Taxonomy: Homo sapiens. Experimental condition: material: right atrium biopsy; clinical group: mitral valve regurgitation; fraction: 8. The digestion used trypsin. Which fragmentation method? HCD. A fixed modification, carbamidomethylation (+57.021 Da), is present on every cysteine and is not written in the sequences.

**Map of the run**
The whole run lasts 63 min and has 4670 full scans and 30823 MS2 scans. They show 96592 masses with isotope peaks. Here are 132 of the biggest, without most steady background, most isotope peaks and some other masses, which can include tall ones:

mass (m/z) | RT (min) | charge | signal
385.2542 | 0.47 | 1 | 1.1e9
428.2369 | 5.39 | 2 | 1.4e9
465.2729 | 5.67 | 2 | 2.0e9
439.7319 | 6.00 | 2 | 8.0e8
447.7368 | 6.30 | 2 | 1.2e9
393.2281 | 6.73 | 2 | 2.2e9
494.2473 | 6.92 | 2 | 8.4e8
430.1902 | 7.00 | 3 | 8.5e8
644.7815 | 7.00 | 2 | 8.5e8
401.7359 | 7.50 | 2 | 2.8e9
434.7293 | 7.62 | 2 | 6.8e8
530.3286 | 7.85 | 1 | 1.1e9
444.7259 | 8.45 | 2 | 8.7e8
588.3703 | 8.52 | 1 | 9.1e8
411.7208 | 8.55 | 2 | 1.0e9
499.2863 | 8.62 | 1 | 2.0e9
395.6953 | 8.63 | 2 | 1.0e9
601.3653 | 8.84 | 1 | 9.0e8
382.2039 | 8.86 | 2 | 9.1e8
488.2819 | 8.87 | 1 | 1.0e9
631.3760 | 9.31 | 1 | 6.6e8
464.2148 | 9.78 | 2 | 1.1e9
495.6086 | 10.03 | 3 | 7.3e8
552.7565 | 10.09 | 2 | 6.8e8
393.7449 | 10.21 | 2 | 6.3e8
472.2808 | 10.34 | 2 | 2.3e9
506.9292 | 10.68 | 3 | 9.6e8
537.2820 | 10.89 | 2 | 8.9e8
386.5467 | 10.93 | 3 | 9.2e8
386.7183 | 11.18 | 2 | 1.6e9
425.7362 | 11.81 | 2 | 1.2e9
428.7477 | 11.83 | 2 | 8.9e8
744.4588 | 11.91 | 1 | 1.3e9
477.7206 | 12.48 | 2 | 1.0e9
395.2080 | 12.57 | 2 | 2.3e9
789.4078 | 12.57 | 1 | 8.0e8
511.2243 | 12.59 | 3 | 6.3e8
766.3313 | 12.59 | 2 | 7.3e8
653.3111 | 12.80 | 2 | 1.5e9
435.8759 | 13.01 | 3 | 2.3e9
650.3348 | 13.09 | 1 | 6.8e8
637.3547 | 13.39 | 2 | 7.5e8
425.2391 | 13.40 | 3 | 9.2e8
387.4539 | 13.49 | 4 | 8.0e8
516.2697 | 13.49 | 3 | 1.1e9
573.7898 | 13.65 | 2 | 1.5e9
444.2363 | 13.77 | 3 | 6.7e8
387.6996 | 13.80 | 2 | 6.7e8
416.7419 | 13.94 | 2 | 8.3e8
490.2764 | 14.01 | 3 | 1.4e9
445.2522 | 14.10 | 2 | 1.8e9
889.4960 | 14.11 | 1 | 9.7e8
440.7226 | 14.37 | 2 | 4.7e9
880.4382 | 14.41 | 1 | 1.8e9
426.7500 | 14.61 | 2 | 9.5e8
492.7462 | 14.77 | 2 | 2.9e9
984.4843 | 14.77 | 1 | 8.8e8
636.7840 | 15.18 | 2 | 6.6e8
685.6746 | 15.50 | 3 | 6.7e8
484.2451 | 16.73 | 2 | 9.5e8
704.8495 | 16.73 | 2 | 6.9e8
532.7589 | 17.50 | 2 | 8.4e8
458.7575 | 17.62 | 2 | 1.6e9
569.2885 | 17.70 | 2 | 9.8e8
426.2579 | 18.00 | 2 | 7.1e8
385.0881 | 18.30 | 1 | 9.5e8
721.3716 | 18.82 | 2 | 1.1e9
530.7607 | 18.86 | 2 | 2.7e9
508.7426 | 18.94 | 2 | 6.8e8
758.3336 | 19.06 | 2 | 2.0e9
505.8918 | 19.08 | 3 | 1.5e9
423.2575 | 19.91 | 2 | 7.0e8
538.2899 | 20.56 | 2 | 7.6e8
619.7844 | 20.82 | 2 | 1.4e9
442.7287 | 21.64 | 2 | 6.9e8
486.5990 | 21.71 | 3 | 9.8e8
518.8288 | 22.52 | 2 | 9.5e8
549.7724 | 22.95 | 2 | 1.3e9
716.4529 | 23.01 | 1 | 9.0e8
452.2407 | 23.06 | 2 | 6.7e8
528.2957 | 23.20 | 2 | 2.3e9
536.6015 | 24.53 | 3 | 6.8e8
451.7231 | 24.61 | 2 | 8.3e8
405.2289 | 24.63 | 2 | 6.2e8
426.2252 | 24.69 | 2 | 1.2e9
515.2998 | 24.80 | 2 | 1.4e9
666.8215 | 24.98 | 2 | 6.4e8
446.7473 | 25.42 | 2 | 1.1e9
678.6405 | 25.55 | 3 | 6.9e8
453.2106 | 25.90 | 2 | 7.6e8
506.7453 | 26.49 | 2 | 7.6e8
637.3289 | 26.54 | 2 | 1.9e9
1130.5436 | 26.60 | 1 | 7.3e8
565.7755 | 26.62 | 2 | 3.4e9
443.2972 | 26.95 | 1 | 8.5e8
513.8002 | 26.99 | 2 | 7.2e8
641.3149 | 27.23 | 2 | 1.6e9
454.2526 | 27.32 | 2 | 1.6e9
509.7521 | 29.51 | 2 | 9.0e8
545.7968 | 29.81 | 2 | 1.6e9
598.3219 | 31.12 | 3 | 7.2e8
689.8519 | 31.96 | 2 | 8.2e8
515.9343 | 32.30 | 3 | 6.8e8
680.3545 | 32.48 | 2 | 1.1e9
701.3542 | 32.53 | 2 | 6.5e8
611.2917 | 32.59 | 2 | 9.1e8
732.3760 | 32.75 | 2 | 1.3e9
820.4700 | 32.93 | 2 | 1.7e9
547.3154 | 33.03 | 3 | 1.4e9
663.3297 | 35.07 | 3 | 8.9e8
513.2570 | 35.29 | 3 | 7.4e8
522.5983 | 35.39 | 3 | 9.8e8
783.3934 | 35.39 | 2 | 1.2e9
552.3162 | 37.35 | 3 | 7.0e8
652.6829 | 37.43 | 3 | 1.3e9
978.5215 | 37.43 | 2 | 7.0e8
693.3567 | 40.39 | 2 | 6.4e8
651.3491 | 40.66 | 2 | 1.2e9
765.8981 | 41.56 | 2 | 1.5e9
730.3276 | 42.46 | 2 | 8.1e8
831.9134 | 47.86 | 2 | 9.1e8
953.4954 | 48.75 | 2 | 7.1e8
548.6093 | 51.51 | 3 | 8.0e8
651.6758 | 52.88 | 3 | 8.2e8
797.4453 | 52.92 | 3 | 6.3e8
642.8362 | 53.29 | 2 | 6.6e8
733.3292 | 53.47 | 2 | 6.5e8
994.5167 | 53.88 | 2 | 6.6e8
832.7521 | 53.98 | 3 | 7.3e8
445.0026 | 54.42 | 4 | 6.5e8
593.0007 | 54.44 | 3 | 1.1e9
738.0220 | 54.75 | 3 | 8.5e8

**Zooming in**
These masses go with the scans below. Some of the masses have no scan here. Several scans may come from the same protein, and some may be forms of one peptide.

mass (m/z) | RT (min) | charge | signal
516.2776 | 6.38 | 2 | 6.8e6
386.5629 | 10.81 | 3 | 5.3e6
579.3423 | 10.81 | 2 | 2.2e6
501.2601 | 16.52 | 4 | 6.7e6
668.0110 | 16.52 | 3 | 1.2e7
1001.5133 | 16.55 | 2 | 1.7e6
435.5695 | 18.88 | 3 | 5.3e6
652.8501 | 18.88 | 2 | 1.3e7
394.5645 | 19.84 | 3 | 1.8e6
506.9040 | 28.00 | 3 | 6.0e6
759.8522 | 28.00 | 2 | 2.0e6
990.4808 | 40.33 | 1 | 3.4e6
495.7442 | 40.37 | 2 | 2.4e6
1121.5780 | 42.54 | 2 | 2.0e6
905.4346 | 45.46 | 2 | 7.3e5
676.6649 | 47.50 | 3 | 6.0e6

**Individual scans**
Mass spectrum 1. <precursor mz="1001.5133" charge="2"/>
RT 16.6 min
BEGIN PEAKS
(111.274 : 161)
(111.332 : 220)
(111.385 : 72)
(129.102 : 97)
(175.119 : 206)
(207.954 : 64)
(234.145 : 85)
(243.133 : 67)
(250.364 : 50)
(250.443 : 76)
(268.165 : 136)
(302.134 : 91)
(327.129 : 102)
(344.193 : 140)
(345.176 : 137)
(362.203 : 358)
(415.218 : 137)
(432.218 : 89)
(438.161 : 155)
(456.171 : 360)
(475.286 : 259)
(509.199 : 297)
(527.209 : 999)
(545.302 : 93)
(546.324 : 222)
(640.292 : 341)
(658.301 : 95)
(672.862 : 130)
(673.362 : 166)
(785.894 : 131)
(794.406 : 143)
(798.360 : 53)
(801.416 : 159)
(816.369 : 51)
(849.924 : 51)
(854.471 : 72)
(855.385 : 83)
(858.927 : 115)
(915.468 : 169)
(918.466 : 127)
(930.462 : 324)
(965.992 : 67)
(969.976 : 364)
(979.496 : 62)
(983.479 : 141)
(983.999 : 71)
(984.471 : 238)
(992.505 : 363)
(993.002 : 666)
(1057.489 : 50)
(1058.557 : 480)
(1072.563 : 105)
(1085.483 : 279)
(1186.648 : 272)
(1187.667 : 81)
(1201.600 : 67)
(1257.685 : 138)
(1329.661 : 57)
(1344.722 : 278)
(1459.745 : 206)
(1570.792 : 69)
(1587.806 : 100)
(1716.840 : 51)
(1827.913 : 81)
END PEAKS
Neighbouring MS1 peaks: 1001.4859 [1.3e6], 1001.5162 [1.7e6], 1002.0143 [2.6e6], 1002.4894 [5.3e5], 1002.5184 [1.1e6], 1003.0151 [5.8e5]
Peptide call: ATLEQDSAKKEQQLQER
P(correct): 0.99
Protein: Early endosome antigen 1 (EEA1, Q15075)
Fragment ions:
175.119  y1
432.218  y3
545.302  y4
673.362  y5
801.416  y6
930.462  y7
1058.557  y8
1186.648  y9
1257.685  y10
1344.722  y11
672.862  y11++
1459.745  y12
1587.806  y13
794.406  y13++
1716.840  y14
858.927  y14++
915.468  y15++
965.992  y16++
415.218  b4
658.301  b6
816.369  b8
1072.563  b10
1201.600  b11
1329.661  b12
1570.792  b14
1827.913  b16
268.165  b3-H2O
640.292  b6-H2O
798.360  b8-H2O
992.505  precursor-H2O++
993.002  precursor-NH3++
243.133  LE internal

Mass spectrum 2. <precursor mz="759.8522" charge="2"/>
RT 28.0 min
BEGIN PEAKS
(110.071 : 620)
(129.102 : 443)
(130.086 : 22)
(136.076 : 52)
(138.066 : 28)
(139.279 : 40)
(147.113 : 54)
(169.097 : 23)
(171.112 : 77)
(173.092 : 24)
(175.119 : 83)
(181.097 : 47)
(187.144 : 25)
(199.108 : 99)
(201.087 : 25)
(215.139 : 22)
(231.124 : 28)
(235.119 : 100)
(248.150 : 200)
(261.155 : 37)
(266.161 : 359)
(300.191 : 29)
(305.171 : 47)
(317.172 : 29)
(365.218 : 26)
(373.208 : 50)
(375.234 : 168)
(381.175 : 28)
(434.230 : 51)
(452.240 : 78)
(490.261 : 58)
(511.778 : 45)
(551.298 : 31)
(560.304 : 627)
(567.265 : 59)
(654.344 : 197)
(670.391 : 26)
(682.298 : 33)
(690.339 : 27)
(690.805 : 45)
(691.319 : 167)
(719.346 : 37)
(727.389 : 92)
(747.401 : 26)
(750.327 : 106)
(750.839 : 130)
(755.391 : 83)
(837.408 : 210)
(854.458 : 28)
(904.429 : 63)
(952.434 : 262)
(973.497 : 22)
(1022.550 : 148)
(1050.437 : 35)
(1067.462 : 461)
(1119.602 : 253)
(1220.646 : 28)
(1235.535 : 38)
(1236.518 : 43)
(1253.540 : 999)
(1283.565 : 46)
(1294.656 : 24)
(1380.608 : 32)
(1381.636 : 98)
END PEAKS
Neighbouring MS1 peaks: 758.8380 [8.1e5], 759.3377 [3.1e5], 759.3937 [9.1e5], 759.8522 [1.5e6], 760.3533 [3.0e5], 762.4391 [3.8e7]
Peptide call: HKWN(deam)DFAEDSLR
P(correct): 0.99
Protein: Dynamin-like GTPase OPA1, mitochondrial (OPA1, O60313)
Fragment ions:
175.119  y1
375.234  y3
490.261  y4
690.339  y6
837.408  y7
952.434  y8
1067.462  y9
1253.540  y10
1381.636  y11
691.319  y11++
266.161  b2
452.240  b3
567.265  b4
682.298  b5
1050.437  y9-NH3
1235.535  y10-H2O
1236.518  y10-NH3
248.150  b2-H2O
434.230  b3-H2O
750.839  precursor-H2O++
173.092  AE-CO internal
201.087  AE internal
110.071  immonium H

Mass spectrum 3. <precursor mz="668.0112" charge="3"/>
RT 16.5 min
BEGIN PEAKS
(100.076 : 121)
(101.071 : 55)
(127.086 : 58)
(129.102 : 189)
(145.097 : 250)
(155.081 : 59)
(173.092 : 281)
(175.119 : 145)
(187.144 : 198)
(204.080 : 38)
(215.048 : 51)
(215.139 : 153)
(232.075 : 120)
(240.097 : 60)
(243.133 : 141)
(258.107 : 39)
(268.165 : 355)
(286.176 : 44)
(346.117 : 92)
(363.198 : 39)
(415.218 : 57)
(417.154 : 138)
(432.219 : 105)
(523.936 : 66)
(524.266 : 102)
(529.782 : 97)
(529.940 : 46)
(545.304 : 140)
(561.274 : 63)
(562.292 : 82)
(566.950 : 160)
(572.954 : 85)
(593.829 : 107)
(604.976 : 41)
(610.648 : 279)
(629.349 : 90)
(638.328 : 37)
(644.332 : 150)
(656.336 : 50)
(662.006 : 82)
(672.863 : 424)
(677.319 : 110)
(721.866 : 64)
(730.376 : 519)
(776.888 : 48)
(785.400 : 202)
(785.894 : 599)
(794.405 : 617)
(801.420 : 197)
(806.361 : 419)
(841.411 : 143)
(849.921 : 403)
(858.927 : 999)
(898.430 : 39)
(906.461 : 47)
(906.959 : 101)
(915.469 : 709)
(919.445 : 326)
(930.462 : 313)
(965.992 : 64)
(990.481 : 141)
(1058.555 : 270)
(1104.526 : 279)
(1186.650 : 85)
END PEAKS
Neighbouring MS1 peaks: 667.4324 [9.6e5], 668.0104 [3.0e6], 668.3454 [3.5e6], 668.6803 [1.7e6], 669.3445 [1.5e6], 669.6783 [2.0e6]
The same neutral mass as scan 1, at another charge and at about the same time. Recurring here: that scan's y7, y8, y9, y11++, y13++, y14++, y15++ and y16++.
Peptide call: ATLEQDSAKKEQQLQER
P(correct): 0.99
Protein: Early endosome antigen 1 (EEA1, Q15075)
Fragment ions:
175.119  y1
432.219  y3
545.304  y4
801.420  y6
930.462  y7
1058.555  y8
529.782  y8++
1186.650  y9
593.829  y9++
629.349  y10++
672.863  y11++
730.376  y12++
794.405  y13++
858.927  y14++
572.954  y14+++
915.469  y15++
610.648  y15+++
965.992  y16++
644.332  y16+++
173.092  b2
286.176  b3
415.218  b4
656.336  y5-NH3
721.866  y12-NH3++
785.400  y13-H2O++
906.461  y15-H2O++
906.959  y15-NH3++
155.081  b2-H2O
268.165  b3-H2O
145.097  a2
662.006  precursor-H2O+++
187.144  TL-CO internal
215.139  TL internal
240.097  EQ-H2O internal
243.133  LE internal
258.107  EQ internal
101.071  immonium Q
Looks chimeric with: ACNAIEDAQSTR (2+, m/z 668.30): b2 232.075, b3 346.117, y3 363.198, b4 417.154, y5 562.292, y6 677.319, y7 806.361, y8 919.445, y9 990.481, y10 1104.526

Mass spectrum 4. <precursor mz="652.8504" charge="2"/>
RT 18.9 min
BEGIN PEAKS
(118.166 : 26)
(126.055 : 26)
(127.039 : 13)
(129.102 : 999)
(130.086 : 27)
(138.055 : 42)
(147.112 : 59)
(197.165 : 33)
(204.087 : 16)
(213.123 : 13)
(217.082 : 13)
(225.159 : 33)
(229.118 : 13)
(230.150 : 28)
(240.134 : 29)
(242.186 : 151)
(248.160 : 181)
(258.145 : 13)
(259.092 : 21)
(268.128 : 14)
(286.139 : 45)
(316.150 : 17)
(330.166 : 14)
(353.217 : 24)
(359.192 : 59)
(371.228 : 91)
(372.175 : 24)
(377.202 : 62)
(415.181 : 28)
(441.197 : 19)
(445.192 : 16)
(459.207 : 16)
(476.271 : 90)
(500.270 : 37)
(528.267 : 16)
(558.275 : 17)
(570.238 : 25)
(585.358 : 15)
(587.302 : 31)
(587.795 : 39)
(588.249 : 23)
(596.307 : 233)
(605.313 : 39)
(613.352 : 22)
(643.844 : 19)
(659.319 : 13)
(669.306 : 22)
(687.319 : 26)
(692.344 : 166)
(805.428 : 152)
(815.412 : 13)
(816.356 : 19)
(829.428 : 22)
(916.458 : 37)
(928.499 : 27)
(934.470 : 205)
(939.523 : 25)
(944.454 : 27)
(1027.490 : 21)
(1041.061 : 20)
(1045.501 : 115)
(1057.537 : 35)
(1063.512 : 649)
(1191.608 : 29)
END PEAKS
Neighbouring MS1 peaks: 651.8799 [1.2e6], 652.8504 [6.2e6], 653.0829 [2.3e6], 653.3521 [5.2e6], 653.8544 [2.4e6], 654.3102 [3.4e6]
Peptide call: LKEELSEVETK
P(correct): 0.99
Protein: Early endosome antigen 1 (EEA1, Q15075)
Fragment ions:
147.112  y1
248.160  y2
377.202  y3
476.271  y4
605.313  y5
692.344  y6
805.428  y7
934.470  y8
1063.512  y9
1191.608  y10
596.307  y10++
242.186  b2
371.228  b3
500.270  b4
613.352  b5
829.428  b7
928.499  b8
1057.537  b9
129.102  y1-H2O
130.086  y1-NH3
230.150  y2-H2O
359.192  y3-H2O
587.302  y5-H2O
916.458  y8-H2O
1045.501  y9-H2O
587.795  y10-NH3++
225.159  b2-NH3
353.217  b3-H2O
585.358  a5
643.844  precursor-H2O++
217.082  SE internal
229.118  EV internal
240.134  KE-H2O internal
258.145  KE internal
259.092  EE internal
316.150  SEV internal
330.166  ELS internal
372.175  EEL internal
445.192  SEVE internal
459.207  EELS internal

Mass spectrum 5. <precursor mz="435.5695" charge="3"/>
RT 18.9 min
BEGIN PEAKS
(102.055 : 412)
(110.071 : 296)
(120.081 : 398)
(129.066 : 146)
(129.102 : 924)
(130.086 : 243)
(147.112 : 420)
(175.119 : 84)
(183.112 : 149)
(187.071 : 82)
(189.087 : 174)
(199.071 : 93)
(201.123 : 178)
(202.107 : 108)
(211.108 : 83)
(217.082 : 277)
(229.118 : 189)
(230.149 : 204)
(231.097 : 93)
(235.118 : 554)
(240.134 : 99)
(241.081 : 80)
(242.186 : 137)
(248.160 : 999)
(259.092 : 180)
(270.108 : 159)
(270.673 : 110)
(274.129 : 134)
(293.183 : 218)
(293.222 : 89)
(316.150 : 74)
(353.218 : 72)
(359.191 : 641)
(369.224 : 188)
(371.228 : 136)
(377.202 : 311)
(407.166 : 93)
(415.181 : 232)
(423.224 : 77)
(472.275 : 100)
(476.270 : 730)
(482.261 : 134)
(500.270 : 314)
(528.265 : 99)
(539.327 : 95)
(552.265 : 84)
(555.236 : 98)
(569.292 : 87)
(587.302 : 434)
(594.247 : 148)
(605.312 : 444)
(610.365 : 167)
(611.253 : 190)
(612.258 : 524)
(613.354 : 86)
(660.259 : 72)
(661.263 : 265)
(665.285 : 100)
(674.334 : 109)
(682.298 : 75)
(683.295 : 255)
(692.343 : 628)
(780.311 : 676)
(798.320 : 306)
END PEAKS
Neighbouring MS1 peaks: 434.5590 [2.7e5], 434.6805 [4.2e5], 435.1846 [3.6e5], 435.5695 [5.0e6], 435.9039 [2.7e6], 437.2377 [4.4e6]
The same neutral mass as scan 4, in a different charge state and at about the same time. Shared peaks include scan 4's b4, b5, y1, y2, y3, y4, y5 and y6.
Peptide call: LKEELSEVETK
P(correct): 0.99
Protein: Early endosome antigen 1 (EEA1, Q15075)
Fragment ions:
147.112  y1
248.160  y2
377.202  y3
476.270  y4
605.312  y5
692.343  y6
242.186  b2
371.228  b3
500.270  b4
613.354  b5
129.102  y1-H2O
130.086  y1-NH3
230.149  y2-H2O
359.191  y3-H2O
587.302  y5-H2O
674.334  y6-H2O
353.218  b3-H2O
482.261  b4-H2O
472.275  a4
316.150  SEV internal
102.055  immonium E

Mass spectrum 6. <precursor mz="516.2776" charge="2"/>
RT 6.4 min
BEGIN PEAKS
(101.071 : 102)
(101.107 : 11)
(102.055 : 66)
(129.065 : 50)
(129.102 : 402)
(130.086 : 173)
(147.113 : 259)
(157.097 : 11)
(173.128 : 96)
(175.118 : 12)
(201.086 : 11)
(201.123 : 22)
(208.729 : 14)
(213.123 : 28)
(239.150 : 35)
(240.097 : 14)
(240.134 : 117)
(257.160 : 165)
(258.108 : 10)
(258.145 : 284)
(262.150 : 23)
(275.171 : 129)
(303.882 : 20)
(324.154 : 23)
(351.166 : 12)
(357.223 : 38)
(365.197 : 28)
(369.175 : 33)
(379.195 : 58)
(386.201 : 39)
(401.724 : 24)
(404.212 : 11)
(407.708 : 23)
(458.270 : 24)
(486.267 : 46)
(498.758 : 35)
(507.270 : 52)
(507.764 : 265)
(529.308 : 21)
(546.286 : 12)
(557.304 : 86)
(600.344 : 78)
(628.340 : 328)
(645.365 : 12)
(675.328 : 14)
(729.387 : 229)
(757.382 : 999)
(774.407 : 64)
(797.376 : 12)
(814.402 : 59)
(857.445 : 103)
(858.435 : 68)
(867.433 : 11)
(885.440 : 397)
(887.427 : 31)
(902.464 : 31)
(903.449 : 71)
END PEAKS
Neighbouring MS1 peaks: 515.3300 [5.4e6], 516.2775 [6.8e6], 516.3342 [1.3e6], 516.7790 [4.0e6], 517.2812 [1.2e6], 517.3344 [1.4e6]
Peptide call: SLREAAEQK
P(correct): 0.99
Protein: Early endosome antigen 1 (EEA1, Q15075)
Fragment ions:
147.113  y1
275.171  y2
404.212  y3
546.286  y5
675.328  y6
201.123  b2
357.223  b3
486.267  b4
557.304  b5
628.340  b6
757.382  b7
379.195  b7++
885.440  b8
129.102  y1-H2O
130.086  y1-NH3
257.160  y2-H2O
258.145  y2-NH3
386.201  y3-H2O
814.402  y7-NH3
407.708  y7-NH3++
867.433  b8-H2O
173.128  a2
458.270  a4
529.308  a5
600.344  a6
729.387  a7
857.445  a8
507.270  precursor-H2O++
507.764  precursor-NH3++
201.086  EA internal
240.097  EQ-H2O internal
258.108  EQ internal
101.071  immonium Q
101.107  immonium K
102.055  immonium E

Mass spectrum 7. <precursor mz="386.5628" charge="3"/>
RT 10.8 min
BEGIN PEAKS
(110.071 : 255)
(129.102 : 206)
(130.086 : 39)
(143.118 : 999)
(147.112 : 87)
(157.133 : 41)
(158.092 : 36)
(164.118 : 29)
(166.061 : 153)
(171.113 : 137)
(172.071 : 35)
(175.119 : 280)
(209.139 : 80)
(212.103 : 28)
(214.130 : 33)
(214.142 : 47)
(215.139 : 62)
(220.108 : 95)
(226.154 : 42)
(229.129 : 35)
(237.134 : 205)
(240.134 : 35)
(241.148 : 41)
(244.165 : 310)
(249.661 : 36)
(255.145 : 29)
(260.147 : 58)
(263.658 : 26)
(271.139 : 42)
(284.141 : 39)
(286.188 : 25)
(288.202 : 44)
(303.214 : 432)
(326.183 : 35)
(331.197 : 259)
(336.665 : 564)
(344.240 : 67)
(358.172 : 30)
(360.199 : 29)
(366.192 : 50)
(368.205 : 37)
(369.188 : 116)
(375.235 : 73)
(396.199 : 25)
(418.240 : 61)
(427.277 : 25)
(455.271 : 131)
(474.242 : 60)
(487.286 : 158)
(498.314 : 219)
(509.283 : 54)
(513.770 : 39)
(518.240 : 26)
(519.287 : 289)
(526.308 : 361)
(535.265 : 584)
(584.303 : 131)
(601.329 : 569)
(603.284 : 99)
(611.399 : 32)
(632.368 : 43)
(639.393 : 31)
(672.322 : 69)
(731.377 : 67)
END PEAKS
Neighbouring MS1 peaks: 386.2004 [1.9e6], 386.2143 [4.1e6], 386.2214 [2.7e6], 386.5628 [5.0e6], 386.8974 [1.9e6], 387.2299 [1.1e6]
Peptide call: GRLQAITDKR
P(correct): 0.99
Protein: Palmdelphin (PALMD, Q9NP74)
Fragment ions:
175.119  y1
303.214  y2
418.240  y3
519.287  y4
260.147  y4++
632.368  y5
214.130  b2
455.271  b4
526.308  b5
263.658  b5++
639.393  b6
158.092  y1-NH3
286.188  y2-NH3
509.283  b5-NH3
255.145  b5-NH3++
427.277  a4
498.314  a5
611.399  a6

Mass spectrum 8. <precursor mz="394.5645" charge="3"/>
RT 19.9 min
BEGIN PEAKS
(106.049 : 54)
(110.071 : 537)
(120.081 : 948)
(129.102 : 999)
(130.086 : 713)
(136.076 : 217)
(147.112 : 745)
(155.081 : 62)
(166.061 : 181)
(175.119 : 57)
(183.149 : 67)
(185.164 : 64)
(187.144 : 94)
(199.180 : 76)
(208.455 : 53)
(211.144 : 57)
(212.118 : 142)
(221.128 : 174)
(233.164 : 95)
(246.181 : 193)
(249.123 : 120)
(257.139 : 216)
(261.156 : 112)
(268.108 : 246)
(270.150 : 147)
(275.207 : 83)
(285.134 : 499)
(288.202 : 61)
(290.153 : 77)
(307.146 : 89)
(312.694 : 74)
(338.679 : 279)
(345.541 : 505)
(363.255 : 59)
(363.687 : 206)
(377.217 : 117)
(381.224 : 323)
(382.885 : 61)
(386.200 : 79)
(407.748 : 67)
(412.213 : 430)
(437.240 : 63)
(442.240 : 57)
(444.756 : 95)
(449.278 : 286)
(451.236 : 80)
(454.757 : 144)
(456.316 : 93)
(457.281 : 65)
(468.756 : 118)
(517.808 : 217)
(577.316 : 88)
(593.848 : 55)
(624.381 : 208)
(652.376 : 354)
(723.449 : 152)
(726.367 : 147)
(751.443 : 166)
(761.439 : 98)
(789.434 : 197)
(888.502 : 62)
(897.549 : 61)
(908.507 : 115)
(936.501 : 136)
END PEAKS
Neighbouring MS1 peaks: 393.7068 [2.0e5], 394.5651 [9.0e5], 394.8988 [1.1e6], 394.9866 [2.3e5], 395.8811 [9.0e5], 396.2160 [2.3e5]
Peptide call: FHGDRIPIVK
P(correct): 0.99
Protein: Beta-1,3-glucosyltransferase (B3GLCT, Q6Y288)
Fragment ions:
147.112  y1
246.181  y2
456.316  y4
363.255  y6++
897.549  y8
449.278  y8++
517.808  y9++
345.541  y9+++
285.134  b2
307.146  b5++
726.367  b6
363.687  b6++
412.213  b7++
936.501  b8
468.756  b8++
129.102  y1-H2O
130.086  y1-NH3
257.139  a2
908.507  a8
183.149  IP-CO internal
211.144  IP internal
442.240  GDRI internal
110.071  immonium H
120.081  immonium F

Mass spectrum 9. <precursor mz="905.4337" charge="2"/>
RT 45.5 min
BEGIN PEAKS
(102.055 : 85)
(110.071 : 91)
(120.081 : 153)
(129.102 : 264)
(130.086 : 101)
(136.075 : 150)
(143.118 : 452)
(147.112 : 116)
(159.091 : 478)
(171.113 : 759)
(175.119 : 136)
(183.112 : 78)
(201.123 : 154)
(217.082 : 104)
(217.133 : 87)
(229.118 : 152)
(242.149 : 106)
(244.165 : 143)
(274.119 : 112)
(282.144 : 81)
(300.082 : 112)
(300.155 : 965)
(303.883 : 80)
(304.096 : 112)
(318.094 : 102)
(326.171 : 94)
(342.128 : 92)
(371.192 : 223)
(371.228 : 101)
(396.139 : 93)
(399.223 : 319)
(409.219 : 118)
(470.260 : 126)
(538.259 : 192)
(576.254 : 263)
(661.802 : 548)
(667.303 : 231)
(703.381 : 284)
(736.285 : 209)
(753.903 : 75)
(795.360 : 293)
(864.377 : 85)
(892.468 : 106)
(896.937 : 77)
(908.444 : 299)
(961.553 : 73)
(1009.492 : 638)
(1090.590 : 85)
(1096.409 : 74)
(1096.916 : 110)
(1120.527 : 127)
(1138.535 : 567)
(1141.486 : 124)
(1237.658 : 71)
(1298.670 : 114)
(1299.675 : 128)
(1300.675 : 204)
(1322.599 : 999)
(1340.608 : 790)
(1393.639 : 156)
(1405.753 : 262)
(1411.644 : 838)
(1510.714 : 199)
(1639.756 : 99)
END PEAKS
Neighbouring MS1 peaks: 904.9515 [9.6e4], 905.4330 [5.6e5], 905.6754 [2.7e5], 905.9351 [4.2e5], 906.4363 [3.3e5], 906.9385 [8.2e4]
Peptide call: AVEVAW(ox)ETLQEEFSR
P(correct): 0.90
Protein: Dynamin-like GTPase OPA1, mitochondrial (OPA1, O60313)
Fragment ions:
175.119  y1
409.219  y3
538.259  y4
667.303  y5
795.360  y6
908.444  y7
1009.492  y8
1138.535  y9
1340.608  y10
1411.644  y11
1510.714  y12
1639.756  y13
171.113  b2
300.155  b3
399.223  b4
470.260  b5
1120.527  y9-H2O
1322.599  y10-H2O
661.802  y10-H2O++
1393.639  y11-H2O
282.144  b3-H2O
143.118  a2
371.228  a4
201.123  VE-CO internal
229.118  VE internal
242.149  LQ internal
274.119  AW(ox) internal
371.192  LQE internal
102.055  immonium E
120.081  immonium F
159.091  immonium W

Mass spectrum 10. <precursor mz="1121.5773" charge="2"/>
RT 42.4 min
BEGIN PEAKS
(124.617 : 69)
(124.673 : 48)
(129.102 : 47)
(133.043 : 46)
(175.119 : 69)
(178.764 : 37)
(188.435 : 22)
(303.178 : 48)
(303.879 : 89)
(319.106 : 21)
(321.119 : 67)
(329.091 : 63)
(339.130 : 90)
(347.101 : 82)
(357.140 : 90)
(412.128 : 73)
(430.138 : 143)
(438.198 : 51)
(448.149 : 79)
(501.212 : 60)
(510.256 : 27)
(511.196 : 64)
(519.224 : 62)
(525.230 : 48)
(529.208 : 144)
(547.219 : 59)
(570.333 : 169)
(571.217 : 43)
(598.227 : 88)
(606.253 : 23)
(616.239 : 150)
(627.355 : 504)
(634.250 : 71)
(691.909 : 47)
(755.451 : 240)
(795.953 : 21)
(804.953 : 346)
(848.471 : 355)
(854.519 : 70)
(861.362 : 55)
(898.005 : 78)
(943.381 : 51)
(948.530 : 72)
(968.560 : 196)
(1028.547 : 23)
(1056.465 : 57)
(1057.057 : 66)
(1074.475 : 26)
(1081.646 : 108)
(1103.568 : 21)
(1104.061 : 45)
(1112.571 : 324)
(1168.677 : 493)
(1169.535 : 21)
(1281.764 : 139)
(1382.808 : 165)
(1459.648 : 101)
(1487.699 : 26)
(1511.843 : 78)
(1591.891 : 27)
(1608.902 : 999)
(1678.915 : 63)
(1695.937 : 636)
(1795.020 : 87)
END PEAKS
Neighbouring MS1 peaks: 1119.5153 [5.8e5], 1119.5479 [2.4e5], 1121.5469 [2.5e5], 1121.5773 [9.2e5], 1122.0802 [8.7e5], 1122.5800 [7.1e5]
Peptide call: EGCTVSPETISLNVKGPGLQR
P(correct): 0.99
Protein: Dynamin-like GTPase OPA1, mitochondrial (OPA1, O60313)
Fragment ions:
175.119  y1
303.178  y2
570.333  y5
627.355  y6
755.451  y7
854.519  y8
968.560  y9
1081.646  y10
1168.677  y11
1281.764  y12
1382.808  y13
691.909  y13++
1511.843  y14
1608.902  y15
804.953  y15++
1695.937  y16
848.471  y16++
1795.020  y17
898.005  y17++
948.530  y18++
1028.547  y19++
1057.057  y20++
347.101  b3
448.149  b4
547.219  b5
634.250  b6
1074.475  b10
1487.699  b14
1591.891  y15-NH3
795.953  y15-H2O++
1678.915  y16-NH3
329.091  b3-H2O
430.138  b4-H2O
529.208  b5-H2O
616.239  b6-H2O
943.381  b9-H2O
1056.465  b10-H2O
319.106  a3
519.224  a5
606.253  a6
1112.571  precursor-H2O++
133.043  immonium C(cam)

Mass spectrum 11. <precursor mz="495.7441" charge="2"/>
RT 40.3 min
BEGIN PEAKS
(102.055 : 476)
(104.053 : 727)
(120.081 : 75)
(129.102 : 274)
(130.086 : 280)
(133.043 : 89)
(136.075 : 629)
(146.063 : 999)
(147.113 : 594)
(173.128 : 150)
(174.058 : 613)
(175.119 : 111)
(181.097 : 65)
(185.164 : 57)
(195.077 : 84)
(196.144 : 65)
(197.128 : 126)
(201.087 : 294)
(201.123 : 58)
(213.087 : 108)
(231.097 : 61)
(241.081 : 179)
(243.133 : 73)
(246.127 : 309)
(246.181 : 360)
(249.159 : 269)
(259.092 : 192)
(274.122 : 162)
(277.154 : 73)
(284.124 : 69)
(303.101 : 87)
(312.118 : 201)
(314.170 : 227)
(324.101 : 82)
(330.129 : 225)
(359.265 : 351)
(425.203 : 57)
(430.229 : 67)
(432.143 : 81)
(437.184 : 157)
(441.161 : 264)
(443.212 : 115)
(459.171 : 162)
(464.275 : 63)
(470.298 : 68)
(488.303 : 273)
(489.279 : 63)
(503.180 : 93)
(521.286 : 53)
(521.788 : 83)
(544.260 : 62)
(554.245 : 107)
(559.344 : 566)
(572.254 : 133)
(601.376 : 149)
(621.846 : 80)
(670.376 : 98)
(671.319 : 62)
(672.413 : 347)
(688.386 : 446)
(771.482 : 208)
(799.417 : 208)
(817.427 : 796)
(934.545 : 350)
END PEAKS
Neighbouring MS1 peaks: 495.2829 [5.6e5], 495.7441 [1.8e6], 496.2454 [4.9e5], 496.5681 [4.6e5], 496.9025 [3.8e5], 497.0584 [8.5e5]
Peptide call: (ac)-MEEAELVK
P(correct): 0.99
Protein: Palmdelphin (PALMD, Q9NP74)
Fragment ions:
147.113  y1
246.181  y2
359.265  y3
488.303  y4
559.344  y5
688.386  y6
817.427  y7
174.058  b1
303.101  b2
432.143  b3
503.180  b4
129.102  y1-H2O
130.086  y1-NH3
470.298  y4-H2O
670.376  y6-H2O
799.417  y7-H2O
146.063  a1
201.087  EA internal
231.097  EE-CO internal
241.081  EE-H2O internal
243.133  EL internal
259.092  EE internal
312.118  EEA-H2O internal
314.170  AEL internal
330.129  EEA internal
443.212  EAEL internal
459.171  EEAE internal
102.055  immonium E
104.053  immonium M
Looks chimeric with: LYCIYVAIGQKR (3+, m/z 495.27): y1 175.119, b2 277.154, b3 437.184, y5 601.376, y6 672.413, y7 771.482, y8 934.545

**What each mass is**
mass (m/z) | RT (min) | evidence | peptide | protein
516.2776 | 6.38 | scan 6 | SLREAAEQK | EEA1
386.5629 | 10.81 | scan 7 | GRLQAITDKR | PALMD
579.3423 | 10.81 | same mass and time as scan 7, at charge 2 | GRLQAITDKR | PALMD
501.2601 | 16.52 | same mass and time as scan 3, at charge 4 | ATLEQDSAKKEQQLQER | EEA1
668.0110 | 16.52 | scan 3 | ATLEQDSAKKEQQLQER | EEA1
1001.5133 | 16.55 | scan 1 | ATLEQDSAKKEQQLQER | EEA1
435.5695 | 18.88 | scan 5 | LKEELSEVETK | EEA1
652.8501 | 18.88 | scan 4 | LKEELSEVETK | EEA1
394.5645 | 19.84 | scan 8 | FHGDRIPIVK | B3GLCT
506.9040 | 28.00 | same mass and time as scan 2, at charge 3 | HKWN(deam)DFAEDSLR | OPA1
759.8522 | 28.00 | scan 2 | HKWN(deam)DFAEDSLR | OPA1
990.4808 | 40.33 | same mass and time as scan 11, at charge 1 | (ac)-MEEAELVK | PALMD
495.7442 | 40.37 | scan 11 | (ac)-MEEAELVK | PALMD
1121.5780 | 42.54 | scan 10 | EGCTVSPETISLNVKGPGLQR | OPA1
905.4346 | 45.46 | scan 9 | AVEVAW(ox)ETLQEEFSR | OPA1
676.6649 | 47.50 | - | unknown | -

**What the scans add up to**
- Scans 1, 3, 4, 5 and 6: 3 peptides of Early endosome antigen 1 (EEA1, Q15075). These scans cover residues 184-192, 377-387 and 1085-1101 of its 1411 residues.
- Scans 2, 9 and 10: 3 peptides of Dynamin-like GTPase OPA1, mitochondrial (OPA1, O60313). These scans cover residues 373-393, 669-683 and 712-723 of its 960 residues.
- Scans 7 and 11: 2 peptides of Palmdelphin (PALMD, Q9NP74). These scans cover residues 1-18 of its 551 residues.